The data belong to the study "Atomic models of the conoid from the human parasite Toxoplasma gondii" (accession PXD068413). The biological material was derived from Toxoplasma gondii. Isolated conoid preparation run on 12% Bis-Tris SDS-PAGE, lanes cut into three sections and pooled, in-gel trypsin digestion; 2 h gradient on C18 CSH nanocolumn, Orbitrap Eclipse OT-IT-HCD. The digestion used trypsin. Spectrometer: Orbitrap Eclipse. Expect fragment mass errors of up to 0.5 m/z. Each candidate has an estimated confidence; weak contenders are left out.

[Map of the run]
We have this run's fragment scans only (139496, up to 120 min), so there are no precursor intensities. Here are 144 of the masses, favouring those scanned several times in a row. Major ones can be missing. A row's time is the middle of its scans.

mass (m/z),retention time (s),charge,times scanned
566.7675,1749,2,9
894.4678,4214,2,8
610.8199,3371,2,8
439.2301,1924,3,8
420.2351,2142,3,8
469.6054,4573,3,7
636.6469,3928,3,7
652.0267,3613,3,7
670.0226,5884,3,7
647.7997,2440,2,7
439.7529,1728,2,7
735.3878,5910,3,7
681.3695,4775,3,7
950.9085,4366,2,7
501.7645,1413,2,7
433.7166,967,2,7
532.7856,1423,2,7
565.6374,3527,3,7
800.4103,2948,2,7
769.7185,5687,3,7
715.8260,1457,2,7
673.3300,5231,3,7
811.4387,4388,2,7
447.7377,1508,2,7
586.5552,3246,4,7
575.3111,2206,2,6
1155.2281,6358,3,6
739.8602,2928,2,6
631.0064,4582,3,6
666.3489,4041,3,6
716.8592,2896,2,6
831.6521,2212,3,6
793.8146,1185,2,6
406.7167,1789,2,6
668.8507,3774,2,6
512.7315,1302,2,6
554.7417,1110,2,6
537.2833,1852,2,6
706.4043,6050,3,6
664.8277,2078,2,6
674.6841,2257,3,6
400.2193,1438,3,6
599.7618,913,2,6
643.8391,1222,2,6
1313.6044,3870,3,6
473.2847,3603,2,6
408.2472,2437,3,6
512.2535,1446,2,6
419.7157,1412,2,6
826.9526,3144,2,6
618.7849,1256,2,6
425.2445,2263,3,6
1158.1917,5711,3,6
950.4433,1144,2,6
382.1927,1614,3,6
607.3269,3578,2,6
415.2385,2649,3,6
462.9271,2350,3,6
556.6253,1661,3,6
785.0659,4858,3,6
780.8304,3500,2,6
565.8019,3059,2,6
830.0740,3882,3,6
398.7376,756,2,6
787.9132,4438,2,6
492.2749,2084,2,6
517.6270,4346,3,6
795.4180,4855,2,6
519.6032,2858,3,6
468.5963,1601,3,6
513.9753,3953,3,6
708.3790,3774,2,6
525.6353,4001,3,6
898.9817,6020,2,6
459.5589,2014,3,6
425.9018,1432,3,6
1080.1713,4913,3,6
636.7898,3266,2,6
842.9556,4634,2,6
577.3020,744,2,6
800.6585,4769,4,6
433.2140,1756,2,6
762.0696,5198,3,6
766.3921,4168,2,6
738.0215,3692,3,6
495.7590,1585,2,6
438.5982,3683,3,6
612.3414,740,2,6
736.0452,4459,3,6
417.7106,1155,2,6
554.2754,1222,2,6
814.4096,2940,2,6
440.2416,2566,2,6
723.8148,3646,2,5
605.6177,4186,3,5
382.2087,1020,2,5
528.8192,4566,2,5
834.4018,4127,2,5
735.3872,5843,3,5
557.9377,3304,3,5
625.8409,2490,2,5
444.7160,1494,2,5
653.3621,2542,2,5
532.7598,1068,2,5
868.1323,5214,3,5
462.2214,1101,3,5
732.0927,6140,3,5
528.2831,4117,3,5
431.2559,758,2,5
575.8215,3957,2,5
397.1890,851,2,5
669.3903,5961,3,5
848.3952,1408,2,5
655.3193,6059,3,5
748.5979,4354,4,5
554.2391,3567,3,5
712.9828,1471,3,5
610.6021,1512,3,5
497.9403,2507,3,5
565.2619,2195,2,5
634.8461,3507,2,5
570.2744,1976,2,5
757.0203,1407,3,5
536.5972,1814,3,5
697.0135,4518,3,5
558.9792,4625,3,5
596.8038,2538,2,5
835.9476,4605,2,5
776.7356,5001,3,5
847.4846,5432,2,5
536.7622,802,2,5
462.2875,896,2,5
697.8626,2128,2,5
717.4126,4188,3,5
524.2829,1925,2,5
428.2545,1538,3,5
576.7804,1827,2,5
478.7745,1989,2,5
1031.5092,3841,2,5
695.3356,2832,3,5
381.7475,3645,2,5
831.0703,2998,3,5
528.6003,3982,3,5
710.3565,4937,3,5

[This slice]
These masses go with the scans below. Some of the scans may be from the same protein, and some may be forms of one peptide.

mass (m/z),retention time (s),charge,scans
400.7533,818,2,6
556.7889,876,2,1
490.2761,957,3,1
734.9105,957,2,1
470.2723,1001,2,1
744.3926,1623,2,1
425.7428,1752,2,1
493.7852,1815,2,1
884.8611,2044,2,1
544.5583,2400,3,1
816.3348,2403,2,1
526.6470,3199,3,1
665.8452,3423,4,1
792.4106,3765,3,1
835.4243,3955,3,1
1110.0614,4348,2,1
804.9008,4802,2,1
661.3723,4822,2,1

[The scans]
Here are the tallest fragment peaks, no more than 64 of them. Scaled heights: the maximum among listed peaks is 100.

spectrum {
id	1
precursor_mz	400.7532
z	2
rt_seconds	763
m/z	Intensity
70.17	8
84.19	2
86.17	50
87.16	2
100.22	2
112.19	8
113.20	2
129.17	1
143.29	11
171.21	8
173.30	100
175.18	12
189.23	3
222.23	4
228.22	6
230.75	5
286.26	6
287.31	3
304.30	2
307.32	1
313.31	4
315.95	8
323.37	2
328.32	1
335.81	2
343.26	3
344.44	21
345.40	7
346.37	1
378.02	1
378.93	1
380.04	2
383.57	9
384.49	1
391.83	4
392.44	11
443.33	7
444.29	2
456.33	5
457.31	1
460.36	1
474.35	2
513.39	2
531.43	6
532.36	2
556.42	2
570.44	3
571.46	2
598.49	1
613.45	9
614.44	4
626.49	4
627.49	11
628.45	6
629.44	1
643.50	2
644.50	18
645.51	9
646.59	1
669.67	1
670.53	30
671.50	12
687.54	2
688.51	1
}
Ranking: no confident match

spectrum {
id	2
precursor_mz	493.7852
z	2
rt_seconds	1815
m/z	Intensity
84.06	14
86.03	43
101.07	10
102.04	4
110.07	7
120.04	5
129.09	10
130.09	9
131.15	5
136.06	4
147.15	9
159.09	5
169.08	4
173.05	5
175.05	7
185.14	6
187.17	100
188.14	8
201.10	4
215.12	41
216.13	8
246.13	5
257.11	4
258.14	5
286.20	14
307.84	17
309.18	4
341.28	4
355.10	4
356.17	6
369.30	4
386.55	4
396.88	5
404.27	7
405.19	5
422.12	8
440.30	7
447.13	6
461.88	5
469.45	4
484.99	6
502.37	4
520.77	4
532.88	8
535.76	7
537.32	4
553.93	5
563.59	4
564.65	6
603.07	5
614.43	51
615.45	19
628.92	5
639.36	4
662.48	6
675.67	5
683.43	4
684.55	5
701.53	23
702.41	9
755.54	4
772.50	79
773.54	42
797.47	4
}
Ranking:
1. TLASPLASAR (highly likely, 90%)
Assigned peaks: 86.03: imm L/I, 187.17: a2, 215.12: b2, 246.13: y2, 258.14: a3, 286.20: b3, 307.84: y6^2+, 404.27: y4, 614.43: y6, 615.45: y6 13C, 683.43: y7-18, 701.53: y7, 702.41: y7 13C, 755.54: y8-17, 772.50: y8, 773.54: y8 13C

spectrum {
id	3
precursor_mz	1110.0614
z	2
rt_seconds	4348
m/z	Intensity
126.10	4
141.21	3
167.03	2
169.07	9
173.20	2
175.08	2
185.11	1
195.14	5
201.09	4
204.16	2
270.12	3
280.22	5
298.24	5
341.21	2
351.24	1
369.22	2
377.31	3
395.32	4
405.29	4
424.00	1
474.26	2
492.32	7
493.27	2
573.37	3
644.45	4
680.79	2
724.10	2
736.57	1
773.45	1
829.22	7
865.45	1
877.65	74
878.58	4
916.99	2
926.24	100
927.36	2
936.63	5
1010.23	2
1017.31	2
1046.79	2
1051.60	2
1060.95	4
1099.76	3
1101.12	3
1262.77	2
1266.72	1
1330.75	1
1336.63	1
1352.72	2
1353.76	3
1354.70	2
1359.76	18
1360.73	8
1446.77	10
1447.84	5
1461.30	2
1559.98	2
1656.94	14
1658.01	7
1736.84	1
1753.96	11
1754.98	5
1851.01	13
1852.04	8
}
Ranking:
1. VTPAPPPISPYYYEAGGAGGVR (almost certain, 99%)
Assigned peaks: 173.20: a2, 201.09: b2, 280.22: b3-18, 298.24: b3, 341.21: a4, 573.37: y7, 644.45: y8, 724.10: y14^2+, 829.22: y16^2+, 877.65: y17^2+, 926.24: y18^2+, 936.63: y10, 1010.23: y20^2+, 1101.12: precursor-18^2+, 1359.76: y13, 1360.73: y13 13C, 1446.77: y14, 1447.84: y14 13C, 1559.98: y15, 1656.94: y16, 1658.01: y16 13C, 1753.96: y17, 1754.98: y17 13C, 1851.01: y18, 1852.04: y18 13C

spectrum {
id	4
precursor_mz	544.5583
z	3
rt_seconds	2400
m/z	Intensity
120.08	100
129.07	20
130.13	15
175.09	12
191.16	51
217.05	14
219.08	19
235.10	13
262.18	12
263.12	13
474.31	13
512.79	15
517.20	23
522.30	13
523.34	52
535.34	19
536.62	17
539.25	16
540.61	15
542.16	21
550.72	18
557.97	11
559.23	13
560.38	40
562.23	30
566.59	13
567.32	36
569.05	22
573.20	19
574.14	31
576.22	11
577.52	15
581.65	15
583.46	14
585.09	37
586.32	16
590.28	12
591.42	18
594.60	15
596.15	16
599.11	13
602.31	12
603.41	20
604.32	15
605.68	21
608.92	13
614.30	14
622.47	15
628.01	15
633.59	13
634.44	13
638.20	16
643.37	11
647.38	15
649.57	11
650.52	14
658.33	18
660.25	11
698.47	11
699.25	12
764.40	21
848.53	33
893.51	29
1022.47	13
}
Ranking:
1. AFFDEEESDYHSR (almost certain, 99%)
Assigned peaks: 120.08: imm F, 175.09: y1, 191.16: a2, 219.08: b2, 262.18: y2, 562.23: y4, 567.32: y9-18^2+, 576.22: y9^2+, 660.25: y5-17, 764.40: y6, 893.51: y7, 1022.47: y8

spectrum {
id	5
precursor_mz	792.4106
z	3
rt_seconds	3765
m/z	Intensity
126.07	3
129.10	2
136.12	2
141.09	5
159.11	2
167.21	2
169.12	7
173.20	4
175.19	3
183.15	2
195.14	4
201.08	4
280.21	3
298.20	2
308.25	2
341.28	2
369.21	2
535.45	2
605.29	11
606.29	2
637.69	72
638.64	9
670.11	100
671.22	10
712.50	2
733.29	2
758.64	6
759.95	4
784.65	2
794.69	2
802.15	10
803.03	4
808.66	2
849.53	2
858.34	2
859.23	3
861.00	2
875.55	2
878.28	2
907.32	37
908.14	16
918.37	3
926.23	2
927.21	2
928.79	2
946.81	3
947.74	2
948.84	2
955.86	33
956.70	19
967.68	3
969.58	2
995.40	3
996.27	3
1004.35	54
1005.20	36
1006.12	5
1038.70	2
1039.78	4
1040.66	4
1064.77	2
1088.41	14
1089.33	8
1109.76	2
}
Against scan 3, this peptide measures about 156.10 Da heavier. Recurring here: that scan's b2. Shifted by that mass, divided by the ion's charge: scan 3's y14^2+ to 802.15 (y15^2+ here), y16^2+ to 907.32 (y17^2+ here), y17^2+ to 955.86 (y18^2+ here), y18^2+ to 1004.35 (y19^2+ here), y20^2+ to 1088.41 (y21^2+ here).
Ranking:
1. VTPAPPPISPYYYEAGGAGGVRR (highly likely, 90%)
Assigned peaks: 173.20: a2, 175.19: y1, 183.15: b2-18, 201.08: b2, 280.21: b3-18, 369.21: b4, 605.29: y17^3+, 637.69: y18^3+, 670.11: y19^3+, 758.64: y14^2+, 802.15: y15^2+, 858.34: y16^2+, 907.32: y17^2+, 955.86: y18^2+, 1004.35: y19^2+, 1039.78: y20^2+, 1088.41: y21^2+

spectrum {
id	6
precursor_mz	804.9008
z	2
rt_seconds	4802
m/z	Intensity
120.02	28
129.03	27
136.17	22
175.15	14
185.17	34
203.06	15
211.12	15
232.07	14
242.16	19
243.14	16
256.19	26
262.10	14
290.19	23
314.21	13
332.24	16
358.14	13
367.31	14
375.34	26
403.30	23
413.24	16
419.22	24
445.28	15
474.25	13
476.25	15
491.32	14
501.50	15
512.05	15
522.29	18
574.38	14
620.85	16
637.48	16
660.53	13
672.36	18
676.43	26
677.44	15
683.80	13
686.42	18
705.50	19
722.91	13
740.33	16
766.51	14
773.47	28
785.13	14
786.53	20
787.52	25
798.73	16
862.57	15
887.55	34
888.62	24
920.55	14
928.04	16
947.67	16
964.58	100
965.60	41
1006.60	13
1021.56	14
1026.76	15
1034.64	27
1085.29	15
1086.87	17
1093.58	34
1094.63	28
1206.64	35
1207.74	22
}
Ranking:
1. LAAFIEPYLDEDGR (almost certain, 99%)
Assigned peaks: 120.02: imm F, 136.17: imm Y, 175.15: y1, 185.17: b2, 232.07: y2, 256.19: b3, 375.34: a4, 403.30: b4, 476.25: y4, 686.42: y6-18, 887.55: b8-18, 888.62: b8-18 13C, 964.58: y8, 965.60: y8 13C, 1093.58: y9, 1094.63: y9 13C, 1206.64: y10, 1207.74: y10 13C

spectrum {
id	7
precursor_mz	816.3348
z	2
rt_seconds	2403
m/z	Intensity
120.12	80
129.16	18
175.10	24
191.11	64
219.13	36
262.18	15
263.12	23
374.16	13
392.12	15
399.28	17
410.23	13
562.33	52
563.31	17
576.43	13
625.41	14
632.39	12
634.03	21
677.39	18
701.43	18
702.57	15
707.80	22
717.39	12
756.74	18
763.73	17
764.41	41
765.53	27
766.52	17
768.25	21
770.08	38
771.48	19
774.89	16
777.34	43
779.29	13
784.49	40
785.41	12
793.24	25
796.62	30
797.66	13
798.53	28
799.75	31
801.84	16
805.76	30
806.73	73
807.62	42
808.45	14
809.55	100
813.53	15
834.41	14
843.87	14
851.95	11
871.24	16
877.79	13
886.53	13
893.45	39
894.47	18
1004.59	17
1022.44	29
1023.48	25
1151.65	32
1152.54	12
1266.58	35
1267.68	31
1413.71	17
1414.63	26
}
Same neutral mass as scan 4, at another charge and at about the same time. Shared peaks include that scan's b2, y1, y2, y4, y6, y7, y8 and y9^2+.
Ranking:
1. AFFDEEESDYHSR (almost certain, 99%)
Assigned peaks: 120.12: imm F, 175.10: y1, 191.11: a2, 219.13: b2, 262.18: y2, 399.28: y3, 562.33: y4, 563.31: y4 13C, 576.43: y9^2+, 634.03: y10^2+, 677.39: y5, 764.41: y6, 893.45: y7, 894.47: y7 13C, 1022.44: y8, 1151.65: y9, 1152.54: y9 13C, 1266.58: y10, 1267.68: y10 13C, 1413.71: y11

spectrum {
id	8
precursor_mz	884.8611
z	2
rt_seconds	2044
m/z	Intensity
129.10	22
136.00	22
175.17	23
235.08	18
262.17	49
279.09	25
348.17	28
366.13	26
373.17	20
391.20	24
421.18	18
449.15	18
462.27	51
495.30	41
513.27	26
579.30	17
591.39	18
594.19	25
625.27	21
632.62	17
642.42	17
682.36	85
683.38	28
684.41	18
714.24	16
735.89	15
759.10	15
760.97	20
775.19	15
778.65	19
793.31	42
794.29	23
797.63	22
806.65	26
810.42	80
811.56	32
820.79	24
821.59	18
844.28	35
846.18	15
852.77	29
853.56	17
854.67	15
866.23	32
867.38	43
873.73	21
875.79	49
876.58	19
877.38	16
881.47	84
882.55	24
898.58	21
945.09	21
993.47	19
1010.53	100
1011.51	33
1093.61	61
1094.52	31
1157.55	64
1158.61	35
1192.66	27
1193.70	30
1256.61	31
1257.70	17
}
Ranking:
1. YDSM[Oxidation]VM[Oxidation]EAQGYAESR (almost certain, 99%)
Assigned peaks: 175.17: y1, 262.17: y2, 279.09: b2, 348.17: b3-18, 366.13: b3, 373.17: y3-18, 391.20: y3, 462.27: y4, 495.30: b4-18, 513.27: b4, 579.30: y10^2+, 594.19: b5-18, 625.27: y5, 682.36: y6, 683.38: y6 13C, 810.42: y7, 811.56: y7 13C, 875.79: precursor-18^2+, 881.47: y8, 882.55: y8 13C, 993.47: y9-17, 1010.53: y9, 1011.51: y9 13C, 1157.55: y10, 1158.61: y10 13C, 1256.61: y11, 1257.70: y11 13C

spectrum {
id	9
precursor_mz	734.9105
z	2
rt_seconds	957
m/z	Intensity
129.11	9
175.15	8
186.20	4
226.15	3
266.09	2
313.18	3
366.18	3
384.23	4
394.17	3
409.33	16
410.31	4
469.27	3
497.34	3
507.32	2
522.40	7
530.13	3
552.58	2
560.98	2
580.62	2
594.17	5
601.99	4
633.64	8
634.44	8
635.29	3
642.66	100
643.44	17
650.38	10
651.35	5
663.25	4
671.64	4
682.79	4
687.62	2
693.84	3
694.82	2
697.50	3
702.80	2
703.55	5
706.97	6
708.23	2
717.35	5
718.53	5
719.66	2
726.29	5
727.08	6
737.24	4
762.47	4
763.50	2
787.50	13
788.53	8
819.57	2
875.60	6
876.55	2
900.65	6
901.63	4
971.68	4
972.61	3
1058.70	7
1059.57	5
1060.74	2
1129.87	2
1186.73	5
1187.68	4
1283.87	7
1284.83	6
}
Ranking:
1. GKPGASALHQLPHR (almost certain, 99%)
Assigned peaks: 175.15: y1, 186.20: b2, 409.33: y3, 410.31: y3 13C, 522.40: y4, 633.64: y12-18^2+, 642.66: y12^2+, 650.38: y5, 651.35: y5 13C, 787.50: y6, 788.53: y6 13C, 819.57: b9, 900.65: y7, 971.68: y8, 972.61: y8 13C, 1058.70: y9, 1059.57: y9 13C, 1186.73: y11, 1187.68: y11 13C, 1283.87: y12, 1284.83: y12 13C

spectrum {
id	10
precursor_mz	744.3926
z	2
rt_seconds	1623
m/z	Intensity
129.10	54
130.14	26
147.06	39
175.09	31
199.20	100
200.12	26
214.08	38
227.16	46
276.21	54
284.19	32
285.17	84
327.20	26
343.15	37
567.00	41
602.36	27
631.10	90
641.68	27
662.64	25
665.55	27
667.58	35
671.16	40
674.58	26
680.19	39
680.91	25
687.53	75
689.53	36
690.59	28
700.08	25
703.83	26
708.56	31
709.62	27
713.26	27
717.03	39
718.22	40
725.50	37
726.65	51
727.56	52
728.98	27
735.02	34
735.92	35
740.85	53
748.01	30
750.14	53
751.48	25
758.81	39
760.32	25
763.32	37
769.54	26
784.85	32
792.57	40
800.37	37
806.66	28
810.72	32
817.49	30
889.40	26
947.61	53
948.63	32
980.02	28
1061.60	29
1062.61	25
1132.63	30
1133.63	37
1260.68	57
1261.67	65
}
Ranking:
1. LLGAADEQVEKADK picked at isotope +1 (almost certain, 99%)
Assigned peaks: 129.10: y1-18, 147.06: y1, 199.20: a2, 227.16: b2, 284.19: b3, 327.20: a4, 567.00: y10^2+, 602.36: y11^2+, 631.10: y12^2+, 687.53: y13^2+, 689.53: y6, 735.02: precursor-18^2+, 817.49: y7, 1061.60: y9, 1132.63: y10, 1260.68: y12

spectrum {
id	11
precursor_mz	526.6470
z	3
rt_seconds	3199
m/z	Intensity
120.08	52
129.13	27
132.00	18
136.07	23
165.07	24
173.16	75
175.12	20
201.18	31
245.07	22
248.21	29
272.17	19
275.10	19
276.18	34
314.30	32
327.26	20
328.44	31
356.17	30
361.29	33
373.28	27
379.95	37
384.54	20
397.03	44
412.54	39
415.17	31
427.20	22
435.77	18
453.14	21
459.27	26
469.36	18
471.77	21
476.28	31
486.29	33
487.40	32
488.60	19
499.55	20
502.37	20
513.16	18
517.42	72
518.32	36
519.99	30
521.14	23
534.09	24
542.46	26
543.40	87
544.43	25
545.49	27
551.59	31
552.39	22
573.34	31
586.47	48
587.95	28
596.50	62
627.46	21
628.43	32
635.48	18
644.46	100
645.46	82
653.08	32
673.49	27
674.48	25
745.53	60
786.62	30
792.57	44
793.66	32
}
Ranking:
1. KKESLSLFQGVLTK (almost certain, 99%)
Assigned peaks: 120.08: imm F, 129.13: y1-18 or b2^2+, 248.21: y2, 361.29: y3, 397.03: y7^2+, 517.42: y5, 586.47: b5, 627.46: y6-18, 645.46: y6, 673.49: b6, 786.62: b7, 792.57: y7

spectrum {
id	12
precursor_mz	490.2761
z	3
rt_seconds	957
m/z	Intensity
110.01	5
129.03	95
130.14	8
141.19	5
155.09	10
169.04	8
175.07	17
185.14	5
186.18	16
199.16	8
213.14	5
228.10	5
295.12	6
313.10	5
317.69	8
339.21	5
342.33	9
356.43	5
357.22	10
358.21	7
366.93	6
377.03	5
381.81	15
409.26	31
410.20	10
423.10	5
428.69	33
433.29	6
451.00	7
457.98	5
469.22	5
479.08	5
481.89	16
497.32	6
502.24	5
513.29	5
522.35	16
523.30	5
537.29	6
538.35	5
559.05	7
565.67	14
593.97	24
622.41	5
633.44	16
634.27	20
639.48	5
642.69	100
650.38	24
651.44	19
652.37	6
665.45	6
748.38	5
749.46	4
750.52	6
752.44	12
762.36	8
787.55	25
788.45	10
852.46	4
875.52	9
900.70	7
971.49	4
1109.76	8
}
The same neutral mass as scan 9, in a different charge state and at about the same time. Shared peaks include scan 9's b2, y1, y3, y4, y5, y6, y8 and y12^2+.
Ranking:
1. GKPGASALHQLPHR (almost certain, 99%)
Assigned peaks: 110.01: imm H, 169.04: b2-17, 175.07: y1, 186.18: b2, 409.26: y3, 428.69: y12^3+, 451.00: y7^2+, 522.35: y4, 523.30: y4 13C, 565.67: y10^2+, 593.97: y11^2+, 633.44: y12-18^2+ or y5-17, 642.69: y12^2+, 650.38: y5, 787.55: y6, 788.45: y6 13C, 971.49: y8

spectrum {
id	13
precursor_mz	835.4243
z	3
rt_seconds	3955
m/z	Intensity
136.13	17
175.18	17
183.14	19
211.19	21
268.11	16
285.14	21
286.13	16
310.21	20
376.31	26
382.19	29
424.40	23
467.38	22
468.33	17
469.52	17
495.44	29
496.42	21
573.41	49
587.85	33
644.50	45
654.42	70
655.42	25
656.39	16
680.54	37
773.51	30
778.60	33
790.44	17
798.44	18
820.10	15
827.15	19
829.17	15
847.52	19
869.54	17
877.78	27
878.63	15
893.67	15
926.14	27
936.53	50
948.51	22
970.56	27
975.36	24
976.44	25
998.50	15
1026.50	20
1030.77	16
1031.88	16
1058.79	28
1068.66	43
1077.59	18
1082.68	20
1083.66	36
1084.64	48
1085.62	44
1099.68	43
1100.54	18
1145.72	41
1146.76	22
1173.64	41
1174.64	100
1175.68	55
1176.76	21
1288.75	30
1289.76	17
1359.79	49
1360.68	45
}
Relative to scan 3, the neutral mass is about 285.14 Da heavier. Recurring here: scan 3's y7, y8, y10, y13, y16^2+, y17^2+ and y18^2+.
Ranking:
1. ERVTPAPPPISPYYYEAGGAGGVR (almost certain, 99%)
Assigned peaks: 136.13: imm Y, 175.18: y1, 376.31: b7^2+, 573.41: y7, 644.50: y8, 654.42: b6, 655.42: b6 13C, 680.54: y13^2+, 773.51: y9, 820.10: y16-18^2+, 829.17: y16^2+, 877.78: y17^2+, 926.14: y18^2+, 936.53: y10, 1058.79: b10, 1082.68: y11-17, 1099.68: y11, 1100.54: y11 13C, 1145.72: b11, 1146.76: b11 13C, 1359.79: y13, 1360.68: y13 13C

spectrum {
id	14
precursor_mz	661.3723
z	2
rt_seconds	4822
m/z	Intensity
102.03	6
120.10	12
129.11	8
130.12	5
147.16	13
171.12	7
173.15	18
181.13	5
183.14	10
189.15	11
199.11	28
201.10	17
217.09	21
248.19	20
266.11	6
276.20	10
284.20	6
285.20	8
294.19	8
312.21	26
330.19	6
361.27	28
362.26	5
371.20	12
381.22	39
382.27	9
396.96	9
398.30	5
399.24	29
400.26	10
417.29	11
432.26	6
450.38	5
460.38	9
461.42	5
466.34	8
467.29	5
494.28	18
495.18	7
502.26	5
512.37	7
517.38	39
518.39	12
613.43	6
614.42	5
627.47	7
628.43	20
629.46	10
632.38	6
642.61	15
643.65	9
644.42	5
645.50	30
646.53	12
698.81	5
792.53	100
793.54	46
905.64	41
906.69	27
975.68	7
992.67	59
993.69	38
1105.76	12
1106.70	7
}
Against scan 11, the neutral mass is about 256.19 Da lighter. The peaks in common include that scan's y2, y3, y5, y6, y7 and y7^2+. Moved by the same mass: that scan's b5 to 330.19 (b3 here), b6 to 417.29 (b4 here).
Ranking:
1. ESLSLFQGVLTK (almost certain, 99%)
Assigned peaks: 102.03: a1, 120.10: imm F, 129.11: y1-18, 147.16: y1, 189.15: a2, 199.11: b2-18, 217.09: b2, 248.19: y2, 312.21: b3-18, 330.19: b3, 361.27: y3, 362.26: y3 13C, 396.96: y7^2+, 399.24: b4-18, 400.26: b4-18 13C, 417.29: b4, 460.38: y4, 502.26: a5, 512.37: b5-18, 517.38: y5, 518.39: y5 13C, 627.47: y6-18, 628.43: y6-17, 629.46: y6-17 13C, 645.50: y6, 646.53: y6 13C, 792.53: y7, 793.54: y7 13C, 905.64: y8, 906.69: y8 13C, 975.68: y9-17, 992.67: y9, 993.69: y9 13C, 1105.76: y10, 1106.70: y10 13C

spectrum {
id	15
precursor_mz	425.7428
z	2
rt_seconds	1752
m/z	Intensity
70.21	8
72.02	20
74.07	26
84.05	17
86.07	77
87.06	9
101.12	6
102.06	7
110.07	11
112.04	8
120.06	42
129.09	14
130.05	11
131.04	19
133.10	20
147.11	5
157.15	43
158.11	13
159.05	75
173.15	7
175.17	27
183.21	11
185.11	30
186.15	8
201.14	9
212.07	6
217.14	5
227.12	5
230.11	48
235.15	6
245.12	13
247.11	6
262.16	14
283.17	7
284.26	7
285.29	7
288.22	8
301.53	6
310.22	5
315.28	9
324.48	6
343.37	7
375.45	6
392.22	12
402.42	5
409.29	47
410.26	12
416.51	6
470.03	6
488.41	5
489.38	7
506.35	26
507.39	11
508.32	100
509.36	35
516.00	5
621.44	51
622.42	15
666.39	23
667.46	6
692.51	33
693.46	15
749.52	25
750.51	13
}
Ranking:
1. TGAIVFSR (almost certain, 99%)
Assigned peaks: 72.02: imm V, 74.07: a1, 86.07: imm L/I, 120.06: imm F, 131.04: a2, 157.15: y1-18, 159.05: b2, 175.17: y1, 212.07: b3-18, 230.11: b3, 245.12: y2-17, 262.16: y2, 315.28: a4, 343.37: b4, 375.45: y7^2+, 392.22: y3-17, 409.29: y3, 410.26: y3 13C, 508.32: y4, 509.36: y4 13C, 621.44: y5, 622.42: y5 13C, 692.51: y6, 693.46: y6 13C, 749.52: y7, 750.51: y7 13C

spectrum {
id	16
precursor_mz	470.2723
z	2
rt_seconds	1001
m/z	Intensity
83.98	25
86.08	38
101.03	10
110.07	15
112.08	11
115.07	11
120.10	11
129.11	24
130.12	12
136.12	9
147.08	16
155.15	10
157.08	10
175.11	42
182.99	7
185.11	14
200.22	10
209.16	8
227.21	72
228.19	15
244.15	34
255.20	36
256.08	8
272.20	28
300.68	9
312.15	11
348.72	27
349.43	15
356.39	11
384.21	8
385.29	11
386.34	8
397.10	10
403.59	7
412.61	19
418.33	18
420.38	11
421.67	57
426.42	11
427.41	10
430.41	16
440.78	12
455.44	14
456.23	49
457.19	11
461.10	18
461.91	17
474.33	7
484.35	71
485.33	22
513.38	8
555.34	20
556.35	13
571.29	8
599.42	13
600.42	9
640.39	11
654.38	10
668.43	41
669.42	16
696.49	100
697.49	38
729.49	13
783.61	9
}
Ranking:
1. SRPDVLPR (almost certain, 99%)
Assigned peaks: 86.08: imm L/I, 175.11: y1, 227.21: b2-17, 244.15: b2, 255.20: y2-17, 272.20: y2, 348.72: y6^2+, 385.29: y3, 456.23: b4, 457.19: b4 13C, 484.35: y4, 485.33: y4 13C, 555.34: b5, 599.42: y5, 668.43: b6, 669.42: b6 13C, 696.49: y6, 697.49: y6 13C

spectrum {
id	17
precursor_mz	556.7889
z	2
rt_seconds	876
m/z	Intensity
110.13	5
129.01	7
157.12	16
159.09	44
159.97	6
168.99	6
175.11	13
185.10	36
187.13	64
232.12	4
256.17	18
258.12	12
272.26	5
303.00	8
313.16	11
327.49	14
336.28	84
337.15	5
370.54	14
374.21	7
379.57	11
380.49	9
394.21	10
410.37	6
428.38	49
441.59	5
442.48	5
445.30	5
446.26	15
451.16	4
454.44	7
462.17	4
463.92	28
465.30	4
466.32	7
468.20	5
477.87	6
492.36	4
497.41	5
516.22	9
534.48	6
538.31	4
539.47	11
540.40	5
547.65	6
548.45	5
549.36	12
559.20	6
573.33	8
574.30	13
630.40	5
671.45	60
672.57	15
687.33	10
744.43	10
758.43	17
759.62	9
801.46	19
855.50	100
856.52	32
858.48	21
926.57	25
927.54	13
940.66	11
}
Ranking:
1. SVAPSPQSSPR (almost certain, 99%)
Assigned peaks: 157.12: y1-18, 159.09: a2, 175.11: y1, 187.13: b2, 258.12: b3, 272.26: y2, 336.28: y6^2+, 428.38: y8^2+, 446.26: y4, 463.92: y9^2+, 574.30: y5, 671.45: y6, 672.57: y6 13C, 758.43: y7, 759.62: y7 13C, 855.50: y8, 856.52: y8 13C, 926.57: y9, 927.54: y9 13C

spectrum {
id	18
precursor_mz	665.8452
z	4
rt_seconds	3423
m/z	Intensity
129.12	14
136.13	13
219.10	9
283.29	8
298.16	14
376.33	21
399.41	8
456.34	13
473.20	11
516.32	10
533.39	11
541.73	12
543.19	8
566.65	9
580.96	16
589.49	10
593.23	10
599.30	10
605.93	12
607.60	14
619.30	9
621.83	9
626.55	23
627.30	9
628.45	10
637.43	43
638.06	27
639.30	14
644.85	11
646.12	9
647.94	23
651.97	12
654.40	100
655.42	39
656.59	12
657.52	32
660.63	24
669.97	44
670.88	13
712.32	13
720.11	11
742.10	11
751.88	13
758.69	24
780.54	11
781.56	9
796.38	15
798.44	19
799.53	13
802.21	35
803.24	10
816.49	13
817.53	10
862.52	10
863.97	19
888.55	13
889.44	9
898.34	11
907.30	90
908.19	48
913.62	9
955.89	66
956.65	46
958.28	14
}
Against scan 13, the neutral mass is about 156.10 Da heavier. The peaks in common include scan 13's b6 and b7^2+. Moved by the same mass, divided by the ion's charge: scan 13's y13^2+ to 758.69 (y14^2+ here), y16^2+ to 907.30 (y17^2+ here), y17^2+ to 955.89 (y18^2+ here).
Ranking:
1. ERVTPAPPPISPYYYEAGGAGGVRR (about even, 60%)
Assigned peaks: 136.13: imm Y, 376.33: b7^2+, 621.83: b12^2+, 628.45: y12^2+, 637.43: y18^3+, 654.40: b6, 655.42: b6 13C, 669.97: y19^3+, 758.69: y14^2+, 802.21: y15^2+, 907.30: y17^2+, 955.89: y18^2+

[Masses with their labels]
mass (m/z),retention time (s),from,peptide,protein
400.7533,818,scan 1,unlabelled,-
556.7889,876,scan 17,SVAPSPQSSPR,Uncharacterized protein (A0A125YSG0)
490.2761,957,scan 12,GKPGASALHQLPHR,Uncharacterized protein (A0A125YSG0)
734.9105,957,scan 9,GKPGASALHQLPHR,Uncharacterized protein (A0A125YSG0)
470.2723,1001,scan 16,SRPDVLPR,Uncharacterized protein (A0A125YSG0)
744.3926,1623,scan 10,LLGAADEQVEKADK picked at isotope +1,Uncharacterized protein (A0A125YSG0)
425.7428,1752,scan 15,TGAIVFSR,Uncharacterized protein (A0A125YSG0)
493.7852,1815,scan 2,TLASPLASAR,Uncharacterized protein (A0A125YSG0)
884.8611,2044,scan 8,YDSM[Oxidation]VM[Oxidation]EAQGYAESR,Uncharacterized protein (A0A125YSG0)
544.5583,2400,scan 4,AFFDEEESDYHSR,Uncharacterized protein (A0A125YSG0)
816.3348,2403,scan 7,AFFDEEESDYHSR,Uncharacterized protein (A0A125YSG0)
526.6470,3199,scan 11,KKESLSLFQGVLTK,Uncharacterized protein (A0A125YSG0)
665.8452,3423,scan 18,ERVTPAPPPISPYYYEAGGAGGVRR (uncertain),"Uncharacterized protein (A0A125YSG0), if the peptide is right"
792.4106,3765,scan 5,VTPAPPPISPYYYEAGGAGGVRR,Uncharacterized protein (A0A125YSG0)
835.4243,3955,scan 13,ERVTPAPPPISPYYYEAGGAGGVR,Uncharacterized protein (A0A125YSG0)
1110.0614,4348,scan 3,VTPAPPPISPYYYEAGGAGGVR,Uncharacterized protein (A0A125YSG0)
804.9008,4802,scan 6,LAAFIEPYLDEDGR,Uncharacterized protein (A0A125YSG0)
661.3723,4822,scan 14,ESLSLFQGVLTK,Uncharacterized protein (A0A125YSG0)

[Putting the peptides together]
- Scans 2, 3, 4, 5, 6, 7, 8, 9, 10, 11, 12, 13, 14, 15, 16 and 17: 14 peptides of Uncharacterized protein (TGME49_293550, A0A125YSG0). These scans cover residues 59-72, 120-134, 283-310, 327-334, 351-364, 504-511, 709-733, 746-756, 815-824 and 857-869 of its 882 residues. Scan 18 may belong here too.